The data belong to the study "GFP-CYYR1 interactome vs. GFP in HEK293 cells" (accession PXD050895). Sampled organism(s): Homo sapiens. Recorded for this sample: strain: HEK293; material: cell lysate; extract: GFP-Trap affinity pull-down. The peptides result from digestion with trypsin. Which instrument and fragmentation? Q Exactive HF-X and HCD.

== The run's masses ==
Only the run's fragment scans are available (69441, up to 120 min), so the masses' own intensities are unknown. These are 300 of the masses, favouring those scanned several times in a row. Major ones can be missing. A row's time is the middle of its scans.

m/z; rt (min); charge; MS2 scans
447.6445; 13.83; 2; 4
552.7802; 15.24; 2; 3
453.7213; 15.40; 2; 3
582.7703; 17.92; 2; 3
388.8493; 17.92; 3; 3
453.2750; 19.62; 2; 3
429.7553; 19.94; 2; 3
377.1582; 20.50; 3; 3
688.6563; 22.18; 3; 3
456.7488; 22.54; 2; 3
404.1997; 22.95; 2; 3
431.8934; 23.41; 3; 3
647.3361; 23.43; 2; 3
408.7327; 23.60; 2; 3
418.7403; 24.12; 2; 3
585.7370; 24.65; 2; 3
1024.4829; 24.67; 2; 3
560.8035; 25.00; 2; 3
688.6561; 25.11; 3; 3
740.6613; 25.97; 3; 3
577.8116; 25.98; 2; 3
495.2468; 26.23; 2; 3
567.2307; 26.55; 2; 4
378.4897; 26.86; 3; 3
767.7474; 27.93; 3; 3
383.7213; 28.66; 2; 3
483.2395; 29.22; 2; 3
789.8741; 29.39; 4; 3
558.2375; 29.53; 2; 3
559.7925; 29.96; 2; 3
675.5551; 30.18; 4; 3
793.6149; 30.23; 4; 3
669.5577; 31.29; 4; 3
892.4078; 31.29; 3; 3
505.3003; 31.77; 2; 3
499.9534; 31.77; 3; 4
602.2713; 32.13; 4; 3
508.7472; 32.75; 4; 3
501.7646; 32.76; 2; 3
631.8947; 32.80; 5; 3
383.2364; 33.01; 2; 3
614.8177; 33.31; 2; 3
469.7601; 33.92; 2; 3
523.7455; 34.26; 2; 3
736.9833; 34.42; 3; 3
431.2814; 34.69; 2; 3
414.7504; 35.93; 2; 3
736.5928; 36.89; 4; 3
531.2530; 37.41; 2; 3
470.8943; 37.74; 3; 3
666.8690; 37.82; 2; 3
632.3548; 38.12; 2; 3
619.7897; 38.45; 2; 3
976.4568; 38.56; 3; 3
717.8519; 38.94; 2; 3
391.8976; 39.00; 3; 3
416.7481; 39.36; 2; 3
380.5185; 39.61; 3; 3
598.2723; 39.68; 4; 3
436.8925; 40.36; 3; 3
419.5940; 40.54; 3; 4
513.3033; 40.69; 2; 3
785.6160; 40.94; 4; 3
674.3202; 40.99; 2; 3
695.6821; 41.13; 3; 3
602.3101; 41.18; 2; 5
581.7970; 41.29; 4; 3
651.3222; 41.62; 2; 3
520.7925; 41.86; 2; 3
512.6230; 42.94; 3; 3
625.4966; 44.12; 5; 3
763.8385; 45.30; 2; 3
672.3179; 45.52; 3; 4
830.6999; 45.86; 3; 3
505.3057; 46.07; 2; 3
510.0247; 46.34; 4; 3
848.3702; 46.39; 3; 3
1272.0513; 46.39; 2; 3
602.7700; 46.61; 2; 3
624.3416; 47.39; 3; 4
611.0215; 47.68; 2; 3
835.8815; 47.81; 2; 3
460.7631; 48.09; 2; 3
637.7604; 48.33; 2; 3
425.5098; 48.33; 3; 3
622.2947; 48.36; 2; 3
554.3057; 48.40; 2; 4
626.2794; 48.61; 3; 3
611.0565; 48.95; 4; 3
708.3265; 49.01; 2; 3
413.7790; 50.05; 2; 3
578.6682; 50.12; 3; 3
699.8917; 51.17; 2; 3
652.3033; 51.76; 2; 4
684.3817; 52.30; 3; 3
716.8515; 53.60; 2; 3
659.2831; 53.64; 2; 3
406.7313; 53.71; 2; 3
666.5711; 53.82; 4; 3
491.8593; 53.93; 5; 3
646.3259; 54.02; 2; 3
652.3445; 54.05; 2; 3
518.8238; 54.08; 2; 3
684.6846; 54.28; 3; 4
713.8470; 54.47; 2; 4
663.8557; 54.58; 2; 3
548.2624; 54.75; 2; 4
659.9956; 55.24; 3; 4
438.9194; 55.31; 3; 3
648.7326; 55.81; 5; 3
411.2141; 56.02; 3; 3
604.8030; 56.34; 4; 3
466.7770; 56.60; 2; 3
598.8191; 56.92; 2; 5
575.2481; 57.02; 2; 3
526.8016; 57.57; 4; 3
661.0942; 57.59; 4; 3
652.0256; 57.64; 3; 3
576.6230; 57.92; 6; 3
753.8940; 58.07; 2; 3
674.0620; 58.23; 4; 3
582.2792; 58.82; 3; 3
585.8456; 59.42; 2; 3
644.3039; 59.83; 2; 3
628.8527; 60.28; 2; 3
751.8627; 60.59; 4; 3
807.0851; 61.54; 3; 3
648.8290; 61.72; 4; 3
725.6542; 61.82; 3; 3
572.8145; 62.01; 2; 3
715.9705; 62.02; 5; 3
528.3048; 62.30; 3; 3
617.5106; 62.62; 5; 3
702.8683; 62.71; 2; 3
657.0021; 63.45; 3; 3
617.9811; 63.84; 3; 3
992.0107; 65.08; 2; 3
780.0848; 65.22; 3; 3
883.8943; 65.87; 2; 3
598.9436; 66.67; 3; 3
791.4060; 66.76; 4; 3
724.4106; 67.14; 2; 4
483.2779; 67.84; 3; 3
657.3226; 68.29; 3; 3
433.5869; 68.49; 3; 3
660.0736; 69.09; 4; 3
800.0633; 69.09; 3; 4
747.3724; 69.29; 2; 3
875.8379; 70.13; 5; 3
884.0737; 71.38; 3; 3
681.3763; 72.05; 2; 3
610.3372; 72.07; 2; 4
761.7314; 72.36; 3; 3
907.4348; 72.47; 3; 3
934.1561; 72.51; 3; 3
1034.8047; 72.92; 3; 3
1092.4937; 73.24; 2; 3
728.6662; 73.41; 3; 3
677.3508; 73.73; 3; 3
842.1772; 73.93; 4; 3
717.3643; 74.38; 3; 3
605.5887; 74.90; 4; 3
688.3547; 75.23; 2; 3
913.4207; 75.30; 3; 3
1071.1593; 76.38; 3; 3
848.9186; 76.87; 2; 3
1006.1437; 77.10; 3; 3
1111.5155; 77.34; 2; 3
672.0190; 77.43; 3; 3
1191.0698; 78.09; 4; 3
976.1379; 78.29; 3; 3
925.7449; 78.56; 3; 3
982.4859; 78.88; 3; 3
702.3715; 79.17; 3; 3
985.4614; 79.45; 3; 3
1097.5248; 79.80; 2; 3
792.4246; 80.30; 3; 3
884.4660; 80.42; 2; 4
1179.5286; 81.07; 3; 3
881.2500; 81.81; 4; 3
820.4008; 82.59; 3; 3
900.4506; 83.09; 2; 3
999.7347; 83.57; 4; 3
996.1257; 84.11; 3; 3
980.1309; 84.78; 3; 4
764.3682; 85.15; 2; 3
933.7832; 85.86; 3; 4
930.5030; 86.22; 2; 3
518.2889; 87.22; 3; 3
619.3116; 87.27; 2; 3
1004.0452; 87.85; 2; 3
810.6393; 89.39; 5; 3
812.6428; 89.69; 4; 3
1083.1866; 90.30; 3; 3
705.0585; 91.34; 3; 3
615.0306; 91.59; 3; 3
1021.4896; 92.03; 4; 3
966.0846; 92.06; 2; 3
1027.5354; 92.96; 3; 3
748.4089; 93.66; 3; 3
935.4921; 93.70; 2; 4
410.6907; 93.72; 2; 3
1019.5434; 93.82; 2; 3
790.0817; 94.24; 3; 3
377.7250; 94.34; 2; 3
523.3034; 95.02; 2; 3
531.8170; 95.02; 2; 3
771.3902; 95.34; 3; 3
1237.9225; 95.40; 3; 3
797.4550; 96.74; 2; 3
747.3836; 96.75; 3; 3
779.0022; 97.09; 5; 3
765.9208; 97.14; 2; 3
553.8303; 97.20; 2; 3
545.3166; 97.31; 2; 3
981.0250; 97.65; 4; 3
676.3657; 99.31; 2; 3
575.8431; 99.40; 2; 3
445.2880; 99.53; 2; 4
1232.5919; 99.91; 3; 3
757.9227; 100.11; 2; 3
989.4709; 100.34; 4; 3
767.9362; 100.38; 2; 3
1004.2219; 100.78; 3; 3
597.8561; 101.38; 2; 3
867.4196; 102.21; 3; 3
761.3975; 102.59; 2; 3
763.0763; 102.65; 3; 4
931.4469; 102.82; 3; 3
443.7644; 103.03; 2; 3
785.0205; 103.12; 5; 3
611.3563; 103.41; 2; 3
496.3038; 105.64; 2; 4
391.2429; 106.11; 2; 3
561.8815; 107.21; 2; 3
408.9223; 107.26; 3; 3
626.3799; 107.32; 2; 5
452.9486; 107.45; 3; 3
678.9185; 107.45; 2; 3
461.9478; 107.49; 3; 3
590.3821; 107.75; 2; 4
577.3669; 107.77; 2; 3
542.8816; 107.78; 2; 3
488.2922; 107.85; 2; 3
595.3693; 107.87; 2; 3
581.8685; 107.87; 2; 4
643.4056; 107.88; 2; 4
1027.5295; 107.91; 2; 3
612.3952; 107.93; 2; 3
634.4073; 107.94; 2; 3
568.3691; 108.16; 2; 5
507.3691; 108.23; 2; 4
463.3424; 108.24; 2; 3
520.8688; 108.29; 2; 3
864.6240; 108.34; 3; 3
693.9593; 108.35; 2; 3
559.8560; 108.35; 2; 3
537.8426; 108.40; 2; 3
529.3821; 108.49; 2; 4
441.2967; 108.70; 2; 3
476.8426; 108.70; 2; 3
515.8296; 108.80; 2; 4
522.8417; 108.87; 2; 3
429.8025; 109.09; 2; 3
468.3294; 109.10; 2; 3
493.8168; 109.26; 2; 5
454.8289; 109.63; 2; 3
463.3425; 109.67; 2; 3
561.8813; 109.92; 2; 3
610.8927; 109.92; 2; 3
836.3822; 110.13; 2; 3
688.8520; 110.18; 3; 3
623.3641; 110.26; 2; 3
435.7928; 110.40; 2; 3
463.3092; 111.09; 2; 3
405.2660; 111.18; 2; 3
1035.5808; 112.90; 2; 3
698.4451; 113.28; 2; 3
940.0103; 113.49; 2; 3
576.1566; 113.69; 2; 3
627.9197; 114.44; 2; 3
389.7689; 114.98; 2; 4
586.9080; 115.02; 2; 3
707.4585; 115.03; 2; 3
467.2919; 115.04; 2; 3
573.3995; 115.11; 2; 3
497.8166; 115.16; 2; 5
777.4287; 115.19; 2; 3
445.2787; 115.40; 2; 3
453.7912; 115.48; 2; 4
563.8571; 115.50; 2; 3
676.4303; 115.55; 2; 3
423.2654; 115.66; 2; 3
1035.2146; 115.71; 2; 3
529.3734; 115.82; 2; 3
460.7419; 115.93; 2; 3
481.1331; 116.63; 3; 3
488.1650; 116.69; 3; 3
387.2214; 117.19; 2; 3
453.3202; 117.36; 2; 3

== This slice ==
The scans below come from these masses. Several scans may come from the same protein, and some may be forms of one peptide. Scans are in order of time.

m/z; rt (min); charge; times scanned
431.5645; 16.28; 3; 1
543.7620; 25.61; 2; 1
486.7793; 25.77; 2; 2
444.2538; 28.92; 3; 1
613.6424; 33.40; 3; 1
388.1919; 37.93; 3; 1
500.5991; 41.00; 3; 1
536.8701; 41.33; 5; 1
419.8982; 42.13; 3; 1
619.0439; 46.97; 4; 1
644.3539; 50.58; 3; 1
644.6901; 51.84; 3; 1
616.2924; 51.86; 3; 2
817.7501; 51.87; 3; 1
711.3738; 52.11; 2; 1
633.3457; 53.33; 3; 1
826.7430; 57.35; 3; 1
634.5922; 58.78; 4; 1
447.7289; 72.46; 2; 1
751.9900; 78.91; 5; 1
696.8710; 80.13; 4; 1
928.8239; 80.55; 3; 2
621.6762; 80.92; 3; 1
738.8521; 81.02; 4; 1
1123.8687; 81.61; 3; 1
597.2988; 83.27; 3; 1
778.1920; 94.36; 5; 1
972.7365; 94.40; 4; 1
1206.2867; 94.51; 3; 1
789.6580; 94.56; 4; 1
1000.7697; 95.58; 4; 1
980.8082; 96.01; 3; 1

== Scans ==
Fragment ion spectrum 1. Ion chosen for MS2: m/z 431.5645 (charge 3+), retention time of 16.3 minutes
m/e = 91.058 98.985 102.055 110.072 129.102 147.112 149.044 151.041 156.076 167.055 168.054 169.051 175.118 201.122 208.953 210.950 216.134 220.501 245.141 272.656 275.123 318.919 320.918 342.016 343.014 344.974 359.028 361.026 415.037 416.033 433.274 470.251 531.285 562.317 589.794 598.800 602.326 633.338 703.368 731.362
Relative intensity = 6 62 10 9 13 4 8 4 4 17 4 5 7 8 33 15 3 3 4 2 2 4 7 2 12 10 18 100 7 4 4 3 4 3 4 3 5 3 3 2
Marked peaks: y1 +K 147.112, y4 +ASK 433.274, y5 +E 562.317, b5 531.285, b6 +A 602.326, b7 +E 731.362, y1-18 129.102, y5-18^2 272.656, a7 703.368, imm E 102.055
Proposed peptides:
* SRLSSAEEASKK (90%)
Protein: Protein FRA10AC1 (FRA10AC1, Q70Z53)

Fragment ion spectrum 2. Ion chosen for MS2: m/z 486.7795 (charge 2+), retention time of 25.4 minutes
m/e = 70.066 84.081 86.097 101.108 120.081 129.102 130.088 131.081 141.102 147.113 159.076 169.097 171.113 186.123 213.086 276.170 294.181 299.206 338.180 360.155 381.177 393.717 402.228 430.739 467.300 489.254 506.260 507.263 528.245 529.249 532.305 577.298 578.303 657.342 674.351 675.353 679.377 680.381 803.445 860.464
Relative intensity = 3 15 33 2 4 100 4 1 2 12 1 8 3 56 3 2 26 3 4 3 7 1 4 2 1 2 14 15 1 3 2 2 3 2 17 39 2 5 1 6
Marked peaks: y1 +K 147.113, y2 +F 294.181, y4 +PD 506.260, y5 +A 577.298, y6 +P 674.351, b2 +IG 171.113, b3 +K 299.206, b5 +PA 467.300, b7 +PD 679.377, y1-18 129.102, y1-17 130.088, y2-18 276.170, PDF internal 360.155, PAPD internal 381.177, PAPDF internal 528.245, imm P 70.066, imm K-17 84.081, imm L/I 86.097, imm K 101.108, imm F 120.081
Proposed peptides:
* IGKPAPDFK (99%)
Protein: Peroxiredoxin-2 (PRDX2, P32119)

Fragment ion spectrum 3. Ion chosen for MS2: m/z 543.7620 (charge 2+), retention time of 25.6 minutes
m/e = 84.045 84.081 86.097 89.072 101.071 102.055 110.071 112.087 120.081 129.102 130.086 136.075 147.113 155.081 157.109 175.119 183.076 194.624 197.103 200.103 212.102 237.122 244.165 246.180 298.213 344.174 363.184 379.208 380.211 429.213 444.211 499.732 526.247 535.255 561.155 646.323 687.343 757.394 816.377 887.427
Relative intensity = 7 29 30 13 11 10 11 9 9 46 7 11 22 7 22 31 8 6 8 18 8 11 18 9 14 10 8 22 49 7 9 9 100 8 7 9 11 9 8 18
Marked peaks: y1 +R 175.119, y5 687.343, y5^2 344.174, y6 +E 816.377, y7 +A 887.427, y7^2 444.211, b2 +AQ 200.103, y1-18 157.109, y8-17^2 499.732, b2-17 183.076, p-17^2 535.255, imm E-18 84.045, imm L/I 86.097, imm Q 101.071, imm E 102.055, imm H 110.071, imm R-17 112.087
Proposed peptides:
* AQAEHMLMR (99%)
Protein: 1-phosphatidylinositol 4,5-bisphosphate phosphodiesterase gamma-1 (PLCG1, P19174)

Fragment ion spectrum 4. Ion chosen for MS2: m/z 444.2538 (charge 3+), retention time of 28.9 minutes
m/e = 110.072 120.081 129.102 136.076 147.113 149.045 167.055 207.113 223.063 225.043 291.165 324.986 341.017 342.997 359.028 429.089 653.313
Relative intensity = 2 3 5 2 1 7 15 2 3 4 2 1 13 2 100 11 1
Marked peaks: y1 +K 147.113, y3 +SG 291.165, y1-18 129.102
Proposed peptides:
* WRVEKEVISGK (60%)
Protein: Protein FRA10AC1 (FRA10AC1, Q70Z53), if the peptide is right

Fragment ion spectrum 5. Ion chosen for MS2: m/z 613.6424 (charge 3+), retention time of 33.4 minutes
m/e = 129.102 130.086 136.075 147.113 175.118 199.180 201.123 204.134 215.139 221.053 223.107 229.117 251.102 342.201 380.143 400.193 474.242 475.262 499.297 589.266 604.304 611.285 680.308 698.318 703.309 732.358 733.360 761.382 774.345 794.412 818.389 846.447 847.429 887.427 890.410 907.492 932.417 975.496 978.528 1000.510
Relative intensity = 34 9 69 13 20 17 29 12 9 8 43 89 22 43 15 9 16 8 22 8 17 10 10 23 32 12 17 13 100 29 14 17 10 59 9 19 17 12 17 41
Marked peaks: y1 +K 147.113, y2 +G 204.134, y7 794.412, y8 +I 907.492, y9 +A 978.528, b3 +RNE 400.193, b5 +PN 611.285, b6 +S 698.318, b8 +YA 932.417, b14^2 818.389, y1-18 129.102, y1-17 130.086, b6-18 680.308, imm Y 136.075
Proposed peptides:
* RNEPNSYAISFRAEGK (99%)
Protein: 1-phosphatidylinositol 4,5-bisphosphate phosphodiesterase gamma-1 (PLCG1, P19174)

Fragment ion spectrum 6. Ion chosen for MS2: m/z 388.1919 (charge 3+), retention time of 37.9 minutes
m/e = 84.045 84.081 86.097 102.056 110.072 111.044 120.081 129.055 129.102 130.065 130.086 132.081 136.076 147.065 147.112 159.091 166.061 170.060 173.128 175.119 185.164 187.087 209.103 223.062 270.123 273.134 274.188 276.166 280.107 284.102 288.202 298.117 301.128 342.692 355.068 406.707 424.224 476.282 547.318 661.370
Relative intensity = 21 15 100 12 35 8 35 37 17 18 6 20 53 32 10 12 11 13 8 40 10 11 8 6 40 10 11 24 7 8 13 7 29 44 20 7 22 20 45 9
Marked peaks: y1 +R 175.119, y2 +T 276.166, y4 +SL 476.282, y5 +A 547.318, y6^2 +H 342.692, y7^2 +Y 424.224, b2-18 298.117, a1 102.056, HA internal 209.103, YH-28 internal 273.134, YH internal 301.128, imm E-18 84.045, imm L/I 86.097, imm H 110.072, imm Y 136.076, imm W 159.091
Proposed peptides:
* EWYHASLTR (99%)
Protein: 1-phosphatidylinositol 4,5-bisphosphate phosphodiesterase gamma-1 (PLCG1, P19174)

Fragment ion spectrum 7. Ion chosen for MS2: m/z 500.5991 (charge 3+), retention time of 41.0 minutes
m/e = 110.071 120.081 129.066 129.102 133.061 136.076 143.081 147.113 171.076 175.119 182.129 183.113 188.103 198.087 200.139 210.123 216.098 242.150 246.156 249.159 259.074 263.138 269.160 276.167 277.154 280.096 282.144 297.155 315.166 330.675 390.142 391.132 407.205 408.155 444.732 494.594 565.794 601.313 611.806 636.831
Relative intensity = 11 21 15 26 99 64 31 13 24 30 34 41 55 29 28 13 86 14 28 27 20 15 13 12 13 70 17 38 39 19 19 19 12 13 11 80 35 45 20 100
Marked peaks: y1 +R 175.119, y2 +A 246.156, y3^2 +E 188.103, y5^2 +RE 330.675, y7^2 +LD 444.732, y9^2 +EL 565.794, y10^2 +A 601.313, y11^2 +A 636.831, b2-18 210.123, b3-17 282.144, a2 200.139, p-18^3 494.594, VAA internal 242.150
Proposed peptides:
* QVAAELLDREEAR (99%)
Protein: Protein FRA10AC1 (FRA10AC1, Q70Z53)

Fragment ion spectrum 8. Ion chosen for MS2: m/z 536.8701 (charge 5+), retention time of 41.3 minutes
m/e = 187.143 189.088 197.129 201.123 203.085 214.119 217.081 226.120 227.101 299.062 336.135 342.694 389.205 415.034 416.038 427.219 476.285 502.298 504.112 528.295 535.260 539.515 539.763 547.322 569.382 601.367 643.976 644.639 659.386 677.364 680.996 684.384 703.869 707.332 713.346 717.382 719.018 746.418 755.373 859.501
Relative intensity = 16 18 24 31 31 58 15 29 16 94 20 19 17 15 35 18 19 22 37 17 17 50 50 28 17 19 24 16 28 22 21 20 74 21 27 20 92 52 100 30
Compared with scan 6, the neutral mass is about 1517.76 Da heavier. The peaks in common include scan 6's y4, y5 and y6^2.
Marked peaks: y4 476.285, y5 +A 547.322, y6 +H 684.384, y6^2 342.694, y16^3 643.976, y18^3 +PQ 719.018, b2 +LS 201.123, b4 +EP 427.219
Proposed peptides:
* LSEPVPQTNAHESKEWYHASLTR (90%)
Protein: 1-phosphatidylinositol 4,5-bisphosphate phosphodiesterase gamma-1 (PLCG1, P19174)

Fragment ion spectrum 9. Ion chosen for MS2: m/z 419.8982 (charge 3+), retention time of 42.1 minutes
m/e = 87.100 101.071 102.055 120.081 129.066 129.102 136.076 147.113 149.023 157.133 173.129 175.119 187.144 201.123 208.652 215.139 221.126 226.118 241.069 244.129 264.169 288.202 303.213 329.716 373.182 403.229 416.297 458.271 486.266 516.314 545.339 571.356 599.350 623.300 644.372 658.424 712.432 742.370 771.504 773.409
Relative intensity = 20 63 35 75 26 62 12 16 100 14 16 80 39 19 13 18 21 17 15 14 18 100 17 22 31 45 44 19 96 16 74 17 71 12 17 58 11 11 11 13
Marked peaks: y1 +R 175.119, y2 +I 288.202, y3 +D 403.229, y4 +I 516.314, y6 +GA 644.372, y7 +E 773.409, b2 +GA 129.066, b8 742.370, a2 101.071, imm E 102.055
Proposed peptides:
* GADKIEGAIDIR (99%)
Protein: 1-phosphatidylinositol 4,5-bisphosphate phosphodiesterase gamma-1 (PLCG1, P19174)

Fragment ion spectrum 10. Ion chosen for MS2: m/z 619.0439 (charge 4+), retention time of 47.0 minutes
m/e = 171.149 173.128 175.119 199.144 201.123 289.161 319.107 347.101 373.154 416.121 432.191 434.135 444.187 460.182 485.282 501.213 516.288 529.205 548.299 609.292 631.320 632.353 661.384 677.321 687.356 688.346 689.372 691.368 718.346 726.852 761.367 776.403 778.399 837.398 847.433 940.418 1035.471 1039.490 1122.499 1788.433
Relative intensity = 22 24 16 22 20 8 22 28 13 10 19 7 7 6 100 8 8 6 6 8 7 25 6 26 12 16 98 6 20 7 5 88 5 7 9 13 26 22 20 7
Marked peaks: y1 +R 175.119, y4 +NNI 516.288, y5 +D 631.320, y6 +S 718.346, b11^2 677.321, b12^2 +V 726.852, b13-18^2 761.367
Proposed peptides:
* TTQWHRPSLMDVSSESDNNIR (90%)
Protein: E3 ubiquitin-protein ligase NEDD4-like (NEDD4L, Q96PU5)

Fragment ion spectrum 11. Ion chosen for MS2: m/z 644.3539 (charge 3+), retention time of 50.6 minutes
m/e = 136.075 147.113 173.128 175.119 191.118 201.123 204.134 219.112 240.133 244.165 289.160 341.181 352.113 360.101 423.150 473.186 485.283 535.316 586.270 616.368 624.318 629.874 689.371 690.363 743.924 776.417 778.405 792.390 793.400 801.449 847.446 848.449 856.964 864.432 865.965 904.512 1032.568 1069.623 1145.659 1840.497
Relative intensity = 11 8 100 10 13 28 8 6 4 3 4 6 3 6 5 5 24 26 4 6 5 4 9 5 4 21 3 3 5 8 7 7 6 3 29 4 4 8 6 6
Marked peaks: y1 +K 147.113, y6 776.417, y7 +K 904.512, y8 +Q 1032.568, y9 +L 1145.659, y10^2 +L 629.874, y12^2 +DL 743.924, y13^2 +D 801.449, y14^2 +E 865.965, b2 +TV 201.123, y14-18^2 856.964, a2 173.128, EDD internal 360.101, EDDL internal 473.186
Proposed peptides:
* TVEDDLLLQKPFQKEK (99%)
Protein: Protein FRA10AC1 (FRA10AC1, Q70Z53)

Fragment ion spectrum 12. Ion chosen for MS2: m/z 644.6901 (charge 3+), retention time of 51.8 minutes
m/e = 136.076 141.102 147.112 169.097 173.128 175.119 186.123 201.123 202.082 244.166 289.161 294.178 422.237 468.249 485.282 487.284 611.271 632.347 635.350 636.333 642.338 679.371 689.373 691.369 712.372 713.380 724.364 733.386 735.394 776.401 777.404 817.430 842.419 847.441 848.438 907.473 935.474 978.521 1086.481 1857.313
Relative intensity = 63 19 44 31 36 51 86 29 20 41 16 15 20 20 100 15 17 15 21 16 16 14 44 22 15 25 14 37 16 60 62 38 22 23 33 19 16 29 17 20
Against scan 2, this peptide measures about 959.50 Da heavier. The peaks in common include that scan's b7, y1 and y2.
Marked peaks: y1 +K 147.112, y2 +F 294.178, y4 +GA 422.237, y6 +VD 636.333, y7 +V 735.394, y9 +TA 907.473, y10 +A 978.521, y14^2 733.386, y16^2 +PA 817.430, b7 679.371, b3-18^2 141.102
Proposed peptides:
* IGKPAPDFKATAVVDGAFK (99%)
Protein: Peroxiredoxin-2 (PRDX2, P32119)

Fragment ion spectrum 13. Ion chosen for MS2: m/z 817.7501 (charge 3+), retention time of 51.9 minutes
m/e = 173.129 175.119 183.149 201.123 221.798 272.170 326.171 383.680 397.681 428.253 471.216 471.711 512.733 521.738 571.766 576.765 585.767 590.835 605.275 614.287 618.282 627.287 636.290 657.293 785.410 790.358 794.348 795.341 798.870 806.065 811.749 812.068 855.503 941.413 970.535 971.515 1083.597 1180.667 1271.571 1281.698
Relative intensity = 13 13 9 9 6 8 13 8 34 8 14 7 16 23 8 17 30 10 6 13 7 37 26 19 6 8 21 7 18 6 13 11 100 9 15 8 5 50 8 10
Marked peaks: y1 +R 175.119, y8 855.503, y8^2 428.253, y9 +D 970.535, y10 +L 1083.597, y11 +P 1180.667, y11^2 590.835, y12 +T 1281.698, b6 657.293, b7 +H 794.348, b7^2 397.681, b8 +F 941.413, b8^2 471.216, b9^2 +T 521.738, b10^2 +Q 585.767, b11 +T 1271.571, b11^2 636.290, b14^2 +PLD 798.870, b9-18^2 512.733, b10-18^2 576.765, b11-18^2 627.287, b14-17^2 790.358, p-18^3 811.749, p-17^3 812.068, PLD internal 326.171
Proposed peptides:
* RGEQADHFTQTPLDPGSQVLVR (90%)
Protein: Alanyl-tRNA editing protein Aarsd1 (AARSD1, Q9BTE6)

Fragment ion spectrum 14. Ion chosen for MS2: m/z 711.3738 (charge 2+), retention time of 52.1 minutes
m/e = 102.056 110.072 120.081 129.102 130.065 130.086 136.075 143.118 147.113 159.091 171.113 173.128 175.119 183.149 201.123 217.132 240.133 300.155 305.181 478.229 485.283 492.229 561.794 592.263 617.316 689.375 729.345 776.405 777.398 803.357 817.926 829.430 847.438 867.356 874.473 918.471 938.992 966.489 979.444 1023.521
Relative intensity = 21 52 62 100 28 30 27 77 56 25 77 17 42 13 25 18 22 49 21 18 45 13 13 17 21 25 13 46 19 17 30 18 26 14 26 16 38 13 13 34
Marked peaks: y1 +K 147.113, y3 +GT 305.181, y9 1023.521, y10^2 +V 561.794, b2 +GI 171.113, b3 +E 300.155, y1-18 129.102, y1-17 130.086, y11-18^2 617.316, a2 143.118, imm E 102.056, imm H 110.072, imm F 120.081, imm Y 136.075
Proposed peptides:
* GIEVGHTFYLGTK (99%)
Protein: Probable proline--tRNA ligase, mitochondrial (PARS2, Q7L3T8)

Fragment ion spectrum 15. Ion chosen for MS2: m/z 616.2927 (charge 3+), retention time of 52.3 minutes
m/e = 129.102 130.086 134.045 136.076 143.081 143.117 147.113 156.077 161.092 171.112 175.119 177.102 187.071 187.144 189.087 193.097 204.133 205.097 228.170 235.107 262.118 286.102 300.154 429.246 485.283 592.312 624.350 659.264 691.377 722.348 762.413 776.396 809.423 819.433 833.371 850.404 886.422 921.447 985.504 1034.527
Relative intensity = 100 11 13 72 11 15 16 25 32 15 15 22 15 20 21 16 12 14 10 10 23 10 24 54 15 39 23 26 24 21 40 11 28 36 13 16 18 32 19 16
Marked peaks: y1 +K 147.113, y2 +G 204.133, y7 722.348, y8 +Q 850.404, y9 +A 921.447, y10 +L 1034.527, b2 +TS 189.087, y1-18 129.102, y1-17 130.086, y8-17 833.371, b3-18 286.102, a2 161.092
Proposed peptides:
* TSDFNTFLAQEGCTKGK (90%)
Protein: Cysteine and histidine-rich domain-containing protein 1 (CHORDC1, Q9UHD1)

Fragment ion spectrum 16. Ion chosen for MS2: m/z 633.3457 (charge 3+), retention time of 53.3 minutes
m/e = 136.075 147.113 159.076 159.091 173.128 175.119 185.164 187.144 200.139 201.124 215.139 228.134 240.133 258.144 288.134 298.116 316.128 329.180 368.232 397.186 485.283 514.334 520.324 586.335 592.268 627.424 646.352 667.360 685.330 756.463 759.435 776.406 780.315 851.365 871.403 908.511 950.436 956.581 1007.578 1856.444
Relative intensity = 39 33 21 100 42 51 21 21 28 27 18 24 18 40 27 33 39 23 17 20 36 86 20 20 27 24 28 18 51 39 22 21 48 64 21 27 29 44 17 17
Marked peaks: y1 +K 147.113, y5 514.334, y6 +L 627.424, y7 +E 756.463, y9 +SL 956.581, b2 +KA 200.139, b3 +E 329.180, b6 +PMQ 685.330, b7 +W 871.403, PAA internal 240.133, imm W 159.091
Proposed peptides:
* KAEPMQWASLELPAAKK (99%)
Protein: Cysteine and histidine-rich domain-containing protein 1 (CHORDC1, Q9UHD1)

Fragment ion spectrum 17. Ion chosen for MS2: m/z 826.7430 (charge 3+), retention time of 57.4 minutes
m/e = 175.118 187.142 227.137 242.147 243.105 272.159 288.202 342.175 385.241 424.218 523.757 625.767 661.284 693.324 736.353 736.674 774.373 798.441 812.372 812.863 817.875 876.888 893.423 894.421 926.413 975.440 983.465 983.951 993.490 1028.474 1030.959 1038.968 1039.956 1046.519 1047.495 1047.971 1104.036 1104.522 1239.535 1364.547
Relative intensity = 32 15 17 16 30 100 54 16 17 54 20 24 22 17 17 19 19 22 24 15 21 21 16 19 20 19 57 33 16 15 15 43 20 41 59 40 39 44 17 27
Marked peaks: y4 424.218, y14^2 812.372, y17^2 +NVE 983.465, y18^2 +Q 1047.495, y19^2 +I 1104.036, y19^3 736.353, b3 +SAI 272.159, b4 +I 385.241, y18-17^2 1038.968, QNV internal 342.175
Proposed peptides:
* SAIIQNVEKQEGGWWRGDYGGK (60%)
Protein: 1-phosphatidylinositol 4,5-bisphosphate phosphodiesterase gamma-1 (PLCG1, P19174), if the peptide is right

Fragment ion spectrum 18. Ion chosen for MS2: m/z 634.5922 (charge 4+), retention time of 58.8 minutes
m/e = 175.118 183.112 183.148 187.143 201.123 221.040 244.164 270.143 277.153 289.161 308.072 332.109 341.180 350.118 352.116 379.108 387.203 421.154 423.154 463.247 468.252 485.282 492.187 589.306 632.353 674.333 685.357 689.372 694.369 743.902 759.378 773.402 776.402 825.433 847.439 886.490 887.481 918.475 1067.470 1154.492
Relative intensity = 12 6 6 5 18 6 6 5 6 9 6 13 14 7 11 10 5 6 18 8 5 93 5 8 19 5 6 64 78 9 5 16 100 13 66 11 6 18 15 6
Marked peaks: y1 +R 175.118, y11^2 694.369, y11^3 463.247, y12^2 +V 743.902, y13^2 +Y 825.433, b6 674.333, b7 +V 773.402, b7^2 387.203, b8 +I 886.490, y11-18^2 685.357
Proposed peptides:
* MKPLM[+15.9949]GVIYVPLTDKEKQWSR (50%)
* M[+15.9949]KPLMGVIYVPLTDKEKQWSR (40%)
The site of the modification is ambiguous.
Protein: Protein-L-isoaspartate(D-aspartate) O-methyltransferase (PCMT1, P22061)

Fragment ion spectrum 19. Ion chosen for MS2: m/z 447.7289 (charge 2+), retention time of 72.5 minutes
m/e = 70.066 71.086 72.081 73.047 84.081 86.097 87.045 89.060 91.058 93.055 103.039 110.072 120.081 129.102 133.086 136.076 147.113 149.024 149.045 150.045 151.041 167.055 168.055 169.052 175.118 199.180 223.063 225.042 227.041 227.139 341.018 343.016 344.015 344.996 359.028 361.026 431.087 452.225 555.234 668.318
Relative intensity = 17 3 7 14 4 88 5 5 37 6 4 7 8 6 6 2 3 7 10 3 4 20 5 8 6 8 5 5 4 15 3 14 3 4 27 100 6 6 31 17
Marked peaks: y1 +R 175.118, y3 +YN 452.225, y4 +C 555.234, y5 +L 668.318, b2 +[+42.0106]-AL 227.139, imm L/I 86.097, imm Y 136.076
Proposed peptides:
* [+42.0106]-ALLCYNR (99%)
Protein: Cysteine and histidine-rich domain-containing protein 1 (CHORDC1, Q9UHD1)

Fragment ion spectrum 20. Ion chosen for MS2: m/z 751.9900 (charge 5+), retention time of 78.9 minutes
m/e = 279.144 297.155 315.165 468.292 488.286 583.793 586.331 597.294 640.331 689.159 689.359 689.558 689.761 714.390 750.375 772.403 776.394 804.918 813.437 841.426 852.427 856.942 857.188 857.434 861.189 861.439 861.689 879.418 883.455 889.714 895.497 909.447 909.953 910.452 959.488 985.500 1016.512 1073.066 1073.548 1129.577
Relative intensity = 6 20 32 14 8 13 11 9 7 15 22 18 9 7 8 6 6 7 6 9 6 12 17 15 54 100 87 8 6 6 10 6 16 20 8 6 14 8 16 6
Marked peaks: y4 488.286, y6 +FD 750.375, y7 +E 879.418, y10^2 +GEK 597.294, y14^2 841.426, y15^2 +H 909.953, y16^2 +V 959.488, y17^2 +N 1016.512, y18^2 +L 1073.066, y30^5 689.159, b3 +NSL 315.165, b3-18 297.155, y30^5 M+1 689.359, y30^5 M+2 689.558, y30^5 M+3 689.761, y15^2 M+1 910.452
Proposed peptides:
* NSLPELSRVEANSTLLNVHIVFEGEKEFDQNVK (90%)
Protein: Cysteine and histidine-rich domain-containing protein 1 (CHORDC1, Q9UHD1)

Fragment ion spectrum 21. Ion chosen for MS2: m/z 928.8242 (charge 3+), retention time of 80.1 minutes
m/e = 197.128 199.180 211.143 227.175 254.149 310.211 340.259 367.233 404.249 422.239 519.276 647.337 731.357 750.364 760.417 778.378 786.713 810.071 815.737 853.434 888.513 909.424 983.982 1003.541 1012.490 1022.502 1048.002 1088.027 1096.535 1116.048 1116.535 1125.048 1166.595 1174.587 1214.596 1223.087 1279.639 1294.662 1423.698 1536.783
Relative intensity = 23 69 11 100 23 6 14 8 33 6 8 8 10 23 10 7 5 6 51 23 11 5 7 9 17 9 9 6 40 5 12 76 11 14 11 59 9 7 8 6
Marked peaks: y4 404.249, y5 +D 519.276, y6 +Q 647.337, y7 +L 760.417, y8 +K 888.513, y9 +D 1003.541, y10 +Y 1166.595, y11 +Q 1294.662, y12 +E 1423.698, y13 +L 1536.783, y17^2 983.982, y18^2 +G 1012.490, y19^2 +A 1048.002, y20^2 +P 1096.535, y21^2 +G 1125.048, y22^2 +V 1174.587, y23^3 +P 815.737, y24^2 +L 1279.639, y24^3 853.434, b2 +LI 227.175, b3 +L 340.259, y20-17^2 1088.027, y21-18^2 1116.048, y21-17^2 1116.535, y23-17^2 1214.596, a2 199.180, PV internal 197.128, LP internal 211.143, PVG internal 254.149, LPV internal 310.211, LPVG internal 367.233, PVGPA internal 422.239
Proposed peptides:
* LILPVGPAGGNQMLEQYDKLQDGSIK (99%)
Protein: Protein-L-isoaspartate(D-aspartate) O-methyltransferase (PCMT1, P22061)

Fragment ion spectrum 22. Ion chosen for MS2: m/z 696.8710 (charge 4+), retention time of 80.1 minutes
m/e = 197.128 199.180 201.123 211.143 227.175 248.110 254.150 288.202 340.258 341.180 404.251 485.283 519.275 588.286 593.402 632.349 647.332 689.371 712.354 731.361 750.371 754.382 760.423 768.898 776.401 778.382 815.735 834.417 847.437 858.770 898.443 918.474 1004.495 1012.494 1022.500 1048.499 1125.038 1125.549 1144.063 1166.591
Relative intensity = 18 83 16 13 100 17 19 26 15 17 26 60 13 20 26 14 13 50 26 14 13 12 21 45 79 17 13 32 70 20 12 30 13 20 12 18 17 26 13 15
Same neutral mass as scan 21, in a different charge state and at about the same time. Recurring here: scan 21's y4, y5, y6, y7, y10, y18^2, y21^2 and y23^3.
Marked peaks: y4 404.251, y5 +D 519.275, y6 +Q 647.332, y7 +L 760.423, y10 +YDK 1166.591, y12^2 +EQ 712.354, y13^2 +L 768.898, y14^2 +M 834.417, y15^2 +Q 898.443, y18^2 +GGN 1012.494, y20^3 +PA 731.361, y21^2 +G 1125.038, y21^3 750.371, y23^3 +PV 815.735, b2 +LI 227.175, b3 +L 340.258, b6 +PVG 593.402, b19-17^2 1004.495, a2 199.180, PV internal 197.128, SI internal 201.123, LP internal 211.143, PVG internal 254.150, y21^2 M+1 1125.549
Proposed peptides:
* LILPVGPAGGNQMLEQYDKLQDGSIK (99%)
Protein: Protein-L-isoaspartate(D-aspartate) O-methyltransferase (PCMT1, P22061)

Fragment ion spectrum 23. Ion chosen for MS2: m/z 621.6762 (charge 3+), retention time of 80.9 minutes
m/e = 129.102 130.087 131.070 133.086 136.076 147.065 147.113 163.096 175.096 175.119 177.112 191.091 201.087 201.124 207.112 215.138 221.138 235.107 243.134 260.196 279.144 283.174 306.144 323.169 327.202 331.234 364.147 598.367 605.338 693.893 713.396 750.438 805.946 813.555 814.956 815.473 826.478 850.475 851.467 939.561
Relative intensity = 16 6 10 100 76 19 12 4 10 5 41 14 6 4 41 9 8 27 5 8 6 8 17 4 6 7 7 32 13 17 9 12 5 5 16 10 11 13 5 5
Marked peaks: y1 +K 147.113, y2 +L 260.196, y3 +A 331.234, y7 813.555, y12^2 693.893, y13^2 +L 750.438, y14^2 +E 814.956, y15^2 +A 850.475, b2 +YA 235.107, b3 +E 364.147, y1-18 129.102, y1-17 130.087, y14-18^2 805.946, a2 207.112, AE internal 201.087, LS internal 201.124, EL-28 internal 215.138, EL internal 243.134, imm Y 136.076
Proposed peptides:
* YAELSEEDLKQLLALK (99%)
Protein: NAD kinase 2, mitochondrial (NADK2, Q4G0N4)

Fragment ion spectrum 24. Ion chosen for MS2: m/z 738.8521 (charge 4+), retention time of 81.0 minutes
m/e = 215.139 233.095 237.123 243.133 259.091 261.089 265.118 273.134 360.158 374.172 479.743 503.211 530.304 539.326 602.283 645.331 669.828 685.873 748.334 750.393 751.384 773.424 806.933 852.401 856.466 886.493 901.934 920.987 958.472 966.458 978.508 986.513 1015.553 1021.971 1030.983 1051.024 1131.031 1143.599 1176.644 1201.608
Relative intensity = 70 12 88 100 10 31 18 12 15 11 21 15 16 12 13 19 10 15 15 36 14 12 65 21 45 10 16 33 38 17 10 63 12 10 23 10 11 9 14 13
Marked peaks: y6 748.334, y8 +PI 958.472, y8^2 479.743, y11 +SGV 1201.608, y12^2 +H 669.828, y15^2 +CVY 852.401, y16^2 +V 901.934, y17^2 +E 966.458, y18^2 +E 1030.983, y20^2 +SL 1131.031, b2 +TY 265.118, y18-18^2 1021.971, a2 237.123
Proposed peptides:
* TYQGLESLEEVCVYHSGVPIFHEGMK (90%)
Protein: Cysteine and histidine-rich domain-containing protein 1 (CHORDC1, Q9UHD1)
Another precursor seems to contribute: LEMEVLENLQELKDLNQR (3+), giving b2 243.133, b3 374.172, b4 503.211, y4 530.304, b5 602.283, y5 645.331, y6 773.424, y8 1015.553, y9 1143.599

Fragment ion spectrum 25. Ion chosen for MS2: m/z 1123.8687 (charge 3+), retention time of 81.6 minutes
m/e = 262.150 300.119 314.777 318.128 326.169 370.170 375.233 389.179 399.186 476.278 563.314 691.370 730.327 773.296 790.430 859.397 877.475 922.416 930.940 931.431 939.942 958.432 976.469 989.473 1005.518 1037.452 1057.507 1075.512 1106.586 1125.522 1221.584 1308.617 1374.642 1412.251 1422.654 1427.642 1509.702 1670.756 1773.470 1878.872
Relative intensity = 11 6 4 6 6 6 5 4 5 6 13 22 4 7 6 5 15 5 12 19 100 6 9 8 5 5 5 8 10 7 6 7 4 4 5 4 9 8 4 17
Marked peaks: y2 +SR 262.150, y3 +I 375.233, y4 +T 476.278, y5 +S 563.314, y6 +Q 691.370, y7 +V 790.430, y8 +S 877.475, y9 +Q 1005.518, y10 +T 1106.586, y11 +D 1221.584, y12 +S 1308.617, y13 +N 1422.654, y14 +S 1509.702, y18 1878.872, y18^2 939.942, y19^2 +V 989.473, b3 +STE 318.128, b7 730.327, b9 +FV 976.469, b10 +V 1075.512, y18-18^2 930.940, y18-17^2 931.431, b3-18 300.119, b8-18 859.397, b10-18 1057.507, b13-18 1374.642, PID internal 326.169, PGSQ internal 370.170
Proposed peptides:
* STESPIDFVVTDTVPGSQSNSDTQSVQSTISR (99%)
Protein: E3 ubiquitin-protein ligase pellino homolog 1 (PELI1, Q96FA3)

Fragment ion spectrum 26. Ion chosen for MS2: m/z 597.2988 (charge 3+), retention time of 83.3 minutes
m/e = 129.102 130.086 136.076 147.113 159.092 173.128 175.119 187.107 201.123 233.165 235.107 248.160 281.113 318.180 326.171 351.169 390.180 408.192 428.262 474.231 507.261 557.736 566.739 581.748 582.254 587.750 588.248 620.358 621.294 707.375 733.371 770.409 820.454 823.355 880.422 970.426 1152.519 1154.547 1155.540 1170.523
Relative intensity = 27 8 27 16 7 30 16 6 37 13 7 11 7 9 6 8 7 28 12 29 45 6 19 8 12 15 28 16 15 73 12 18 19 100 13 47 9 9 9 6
Marked peaks: y1 +K 147.113, y2 +T 248.160, y3 +C 351.169, y4 +G 408.192, y5 +V 507.261, y7 +SI 707.375, y8 +L 820.454, b4 474.231, b5 +F 621.294, b7 +SD 823.355, b8 +F 970.426, y1-18 129.102, y1-17 130.086, y4-18 390.180, b10-18 1152.519, LS-28 internal 173.128, LS internal 201.123, FS internal 235.107
Proposed peptides:
* RTTDFSDFLSIVGCTK (99%)
Protein: Cysteine and histidine-rich domain-containing protein 1 (CHORDC1, Q9UHD1)

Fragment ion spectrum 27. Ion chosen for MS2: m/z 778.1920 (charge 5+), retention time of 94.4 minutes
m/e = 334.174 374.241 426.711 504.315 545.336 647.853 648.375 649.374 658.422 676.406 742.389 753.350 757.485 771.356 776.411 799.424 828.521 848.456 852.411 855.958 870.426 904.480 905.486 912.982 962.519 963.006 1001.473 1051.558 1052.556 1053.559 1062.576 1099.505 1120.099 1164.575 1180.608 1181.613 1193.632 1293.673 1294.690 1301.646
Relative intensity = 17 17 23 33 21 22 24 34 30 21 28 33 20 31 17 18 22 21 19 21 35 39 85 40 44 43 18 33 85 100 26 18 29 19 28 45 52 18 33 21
Marked peaks: y5 676.406, y11^2 742.389, y14^2 +DLI 912.982, y15^2 +V 962.519, y17^2 +SL 1062.576, y18^2 +D 1120.099, y19^2 +F 1193.632, y21^2 +SE 1301.646, b7 771.356, b8 +V 870.426, b9 +M 1001.473, y14-17^2 904.480, y17-18^2 1053.559, b7-18 753.350, b8-18 852.411
Proposed peptides:
* VQQEGQTVMLGNSEFDSLVDLISYYEKHPLYRK (90%)
Protein: 1-phosphatidylinositol 4,5-bisphosphate phosphodiesterase gamma-1 (PLCG1, P19174)

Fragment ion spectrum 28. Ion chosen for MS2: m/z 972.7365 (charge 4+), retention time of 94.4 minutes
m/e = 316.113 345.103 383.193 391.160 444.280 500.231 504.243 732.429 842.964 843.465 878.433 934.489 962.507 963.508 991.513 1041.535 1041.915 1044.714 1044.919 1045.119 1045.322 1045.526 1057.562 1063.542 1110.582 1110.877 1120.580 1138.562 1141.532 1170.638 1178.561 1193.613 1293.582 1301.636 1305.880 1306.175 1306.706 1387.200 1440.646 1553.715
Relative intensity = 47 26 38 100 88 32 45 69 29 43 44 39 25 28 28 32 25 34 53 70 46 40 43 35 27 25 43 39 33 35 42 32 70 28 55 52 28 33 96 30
Marked peaks: none made
Proposed peptides: unknown

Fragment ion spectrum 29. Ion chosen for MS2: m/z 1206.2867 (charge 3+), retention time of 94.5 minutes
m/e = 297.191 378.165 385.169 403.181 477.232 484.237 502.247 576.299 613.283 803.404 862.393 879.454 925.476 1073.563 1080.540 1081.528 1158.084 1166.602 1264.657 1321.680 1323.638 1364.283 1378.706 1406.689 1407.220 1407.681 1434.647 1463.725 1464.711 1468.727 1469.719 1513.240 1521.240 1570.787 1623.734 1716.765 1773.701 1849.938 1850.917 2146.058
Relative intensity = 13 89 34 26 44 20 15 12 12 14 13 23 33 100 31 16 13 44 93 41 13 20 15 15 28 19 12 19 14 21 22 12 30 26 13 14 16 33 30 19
Marked peaks: y7 879.454, y9 +SN 1080.540, y11 +QI 1321.680, y12 +F 1468.727, y13^2 +H 803.404, y15 +PF 1849.938, y15^2 925.476, y18^2 +PAK 1073.563, y19^2 +W 1166.602, y21^2 +PV 1264.657, y25^2 1463.725, y26^2 +D 1521.240, y27^2 +V 1570.787, b3 +TEF 378.165, b4 +V 477.232, b5 +V 576.299, b8 +DNG 862.393, y19-17^2 1158.084, PAK internal 297.191, y12 M+1 1469.719
Proposed peptides:
* TEFVVDNGLNPVWPAKPFHFQISNPEFAFLR (90%)
Protein: 1-phosphatidylinositol 4,5-bisphosphate phosphodiesterase gamma-1 (PLCG1, P19174)

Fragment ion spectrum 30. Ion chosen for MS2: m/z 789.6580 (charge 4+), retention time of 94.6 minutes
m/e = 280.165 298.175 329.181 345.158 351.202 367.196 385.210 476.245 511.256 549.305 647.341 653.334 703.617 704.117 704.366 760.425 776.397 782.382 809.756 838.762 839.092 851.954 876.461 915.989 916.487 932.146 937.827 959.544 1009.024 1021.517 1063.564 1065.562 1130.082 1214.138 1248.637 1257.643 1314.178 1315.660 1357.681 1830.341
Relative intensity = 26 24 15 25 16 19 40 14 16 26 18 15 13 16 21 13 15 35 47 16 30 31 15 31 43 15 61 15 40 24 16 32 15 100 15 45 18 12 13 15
Marked peaks: y14^2 851.954, y15^2 +Q 915.989, y16^2 +W 1009.024, y17^2 +L 1065.562, y18^2 +E 1130.082, y20^2 +PA 1214.138, y20^3 809.756, y21^2 +S 1257.643, y21^3 838.762, y22^2 +L 1314.178, y22^3 876.461, y23^2 +S 1357.681, y24^3 +P 937.827, y24^4 703.617, b3 +VNM 345.158, y21-18^2 1248.637, PSL-18 internal 280.165, PSL internal 298.175, y21^3 M+1 839.092, y15^2 M+1 916.487
Proposed peptides:
* VNMPSLSPAELWQATNRWDLMGKELLR (90%)
Protein: Probable proline--tRNA ligase, mitochondrial (PARS2, Q7L3T8)

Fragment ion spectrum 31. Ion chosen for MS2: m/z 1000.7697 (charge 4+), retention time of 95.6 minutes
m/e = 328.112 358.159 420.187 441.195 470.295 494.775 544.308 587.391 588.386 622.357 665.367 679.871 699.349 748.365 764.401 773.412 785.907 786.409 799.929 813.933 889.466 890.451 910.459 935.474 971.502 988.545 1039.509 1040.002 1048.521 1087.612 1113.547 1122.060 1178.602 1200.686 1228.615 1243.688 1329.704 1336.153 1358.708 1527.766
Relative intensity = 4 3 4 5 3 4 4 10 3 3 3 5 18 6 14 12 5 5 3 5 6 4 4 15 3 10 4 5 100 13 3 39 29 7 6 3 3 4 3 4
Marked peaks: y5 587.391, y11 1243.688, y11^2 622.357, y12^2 +D 679.871, y14^2 +PD 785.907, y18^2 935.474, y20^2 +PE 1048.521, y20^3 699.349, y21^2 +F 1122.060, y21^3 748.365, y22^2 +L 1178.602, y25^2 +DTV 1336.153, b4 470.295, b8 889.466, b9 +V 988.545, b9^2 494.775, b10 +V 1087.612, b10^2 544.308, b11 +L 1200.686, b12^2 +E 665.367, b14^2 +DT 773.412, y20-18^2 1039.509, y20-17^2 1040.002, y21-17^2 1113.547, b9-17 971.502, b14-18^2 764.401, b15-18^2 813.933, b29-17^2 1527.766, PDD internal 328.112, LED internal 358.159, SGFQ internal 420.187, y14^2 M+1 786.409
Proposed peptides:
* KEVLSGFQVVLEDTVLFPEGGGQPDDRGTINDISVLR (90%)
Protein: Alanyl-tRNA editing protein Aarsd1 (AARSD1, Q9BTE6)

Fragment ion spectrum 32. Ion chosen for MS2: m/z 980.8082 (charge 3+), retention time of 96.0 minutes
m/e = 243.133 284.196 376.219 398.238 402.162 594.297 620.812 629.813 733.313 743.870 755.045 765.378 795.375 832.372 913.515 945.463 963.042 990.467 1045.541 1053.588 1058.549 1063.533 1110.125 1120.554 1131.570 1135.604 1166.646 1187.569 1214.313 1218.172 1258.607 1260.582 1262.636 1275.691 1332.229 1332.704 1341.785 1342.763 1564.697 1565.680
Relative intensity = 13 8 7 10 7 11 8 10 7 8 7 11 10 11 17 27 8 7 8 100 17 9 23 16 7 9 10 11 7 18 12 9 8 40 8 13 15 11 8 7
Marked peaks: y4 376.219, y11 1063.533, y12 +G 1120.554, y14 +AA 1262.636, b12^2 733.313, b13 +V 1564.697, y11-18 1045.541
Proposed peptides:
* EYDEETVRWADAVIAAGGDGTMLLAASK as its M+1 isotope (60%)
Protein: NAD kinase 2, mitochondrial (NADK2, Q4G0N4), if the peptide is right

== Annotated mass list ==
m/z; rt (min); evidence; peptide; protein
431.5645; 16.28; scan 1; SRLSSAEEASKK; FRA10AC1
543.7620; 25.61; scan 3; AQAEHMLMR; PLCG1
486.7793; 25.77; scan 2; IGKPAPDFK; PRDX2
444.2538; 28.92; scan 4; WRVEKEVISGK (uncertain); FRA10AC1, if the peptide is right
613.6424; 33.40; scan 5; RNEPNSYAISFRAEGK; PLCG1
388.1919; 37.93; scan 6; EWYHASLTR; PLCG1
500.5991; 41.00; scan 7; QVAAELLDREEAR; FRA10AC1
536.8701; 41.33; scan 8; LSEPVPQTNAHESKEWYHASLTR; PLCG1
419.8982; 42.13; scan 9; GADKIEGAIDIR; PLCG1
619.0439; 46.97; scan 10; TTQWHRPSLMDVSSESDNNIR; NEDD4L
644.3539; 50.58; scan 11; TVEDDLLLQKPFQKEK; FRA10AC1
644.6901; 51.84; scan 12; IGKPAPDFKATAVVDGAFK; PRDX2
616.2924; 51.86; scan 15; TSDFNTFLAQEGCTKGK; CHORDC1
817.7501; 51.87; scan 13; RGEQADHFTQTPLDPGSQVLVR; AARSD1
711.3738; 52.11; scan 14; GIEVGHTFYLGTK; PARS2
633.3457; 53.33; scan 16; KAEPMQWASLELPAAKK; CHORDC1
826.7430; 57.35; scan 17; SAIIQNVEKQEGGWWRGDYGGK (uncertain); PLCG1, if the peptide is right
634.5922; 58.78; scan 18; MKPLM[+15.9949]GVIYVPLTDKEKQWSR (site uncertain); PCMT1
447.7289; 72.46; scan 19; [+42.0106]-ALLCYNR; CHORDC1
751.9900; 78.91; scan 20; NSLPELSRVEANSTLLNVHIVFEGEKEFDQNVK; CHORDC1
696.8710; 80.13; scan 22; LILPVGPAGGNQMLEQYDKLQDGSIK; PCMT1
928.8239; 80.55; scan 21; LILPVGPAGGNQMLEQYDKLQDGSIK; PCMT1
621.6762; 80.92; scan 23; YAELSEEDLKQLLALK; NADK2
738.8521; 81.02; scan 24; TYQGLESLEEVCVYHSGVPIFHEGMK; CHORDC1
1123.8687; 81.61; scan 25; STESPIDFVVTDTVPGSQSNSDTQSVQSTISR; PELI1
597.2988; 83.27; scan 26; RTTDFSDFLSIVGCTK; CHORDC1
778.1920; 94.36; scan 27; VQQEGQTVMLGNSEFDSLVDLISYYEKHPLYRK; PLCG1
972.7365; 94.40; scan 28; unassigned; -
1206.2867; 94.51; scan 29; TEFVVDNGLNPVWPAKPFHFQISNPEFAFLR; PLCG1
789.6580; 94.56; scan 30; VNMPSLSPAELWQATNRWDLMGKELLR; PARS2
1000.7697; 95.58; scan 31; KEVLSGFQVVLEDTVLFPEGGGQPDDRGTINDISVLR; AARSD1
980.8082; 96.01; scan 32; EYDEETVRWADAVIAAGGDGTMLLAASK as its M+1 isotope (uncertain); NADK2, if the peptide is right

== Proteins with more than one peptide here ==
- Scans 1, 7 and 11: 3 peptides of Protein FRA10AC1 (FRA10AC1, Q70Z53). These scans cover residues 27-42, 50-62 and 248-259 of its 315 residues. Scan 4 may belong here too.
- Scans 2 and 12: 2 peptides of Peroxiredoxin-2 (PRDX2, P32119). These scans cover residues 8-26 of its 198 residues.
- Scans 3, 5, 6, 8, 9, 27 and 29: 7 peptides of 1-phosphatidylinositol 4,5-bisphosphate phosphodiesterase gamma-1 (PLCG1, P19174). These scans cover residues 65-76, 653-684, 696-711, 717-749 and 1128-1158 of its 1290 residues. Scan 17 may belong here too.
- Scans 13 and 31: 2 peptides of Alanyl-tRNA editing protein Aarsd1 (AARSD1, Q9BTE6). These scans cover residues 35-71 and 75-96 of its 412 residues.
- Scans 14 and 30: 2 peptides of Probable proline--tRNA ligase, mitochondrial (PARS2, Q7L3T8). These scans cover residues 117-143 and 304-316 of its 475 residues.
- Scans 15, 16, 19, 20, 24 and 26: 6 peptides of Cysteine and histidine-rich domain-containing protein 1 (CHORDC1, Q9UHD1). These scans cover residues 2-8, 46-61, 165-190, 199-215, 249-281 and 306-322 of its 332 residues.
- Scans 18, 21 and 22: 2 peptides of Protein-L-isoaspartate(D-aspartate) O-methyltransferase (PCMT1, P22061). These scans cover residues 179-225 of its 227 residues.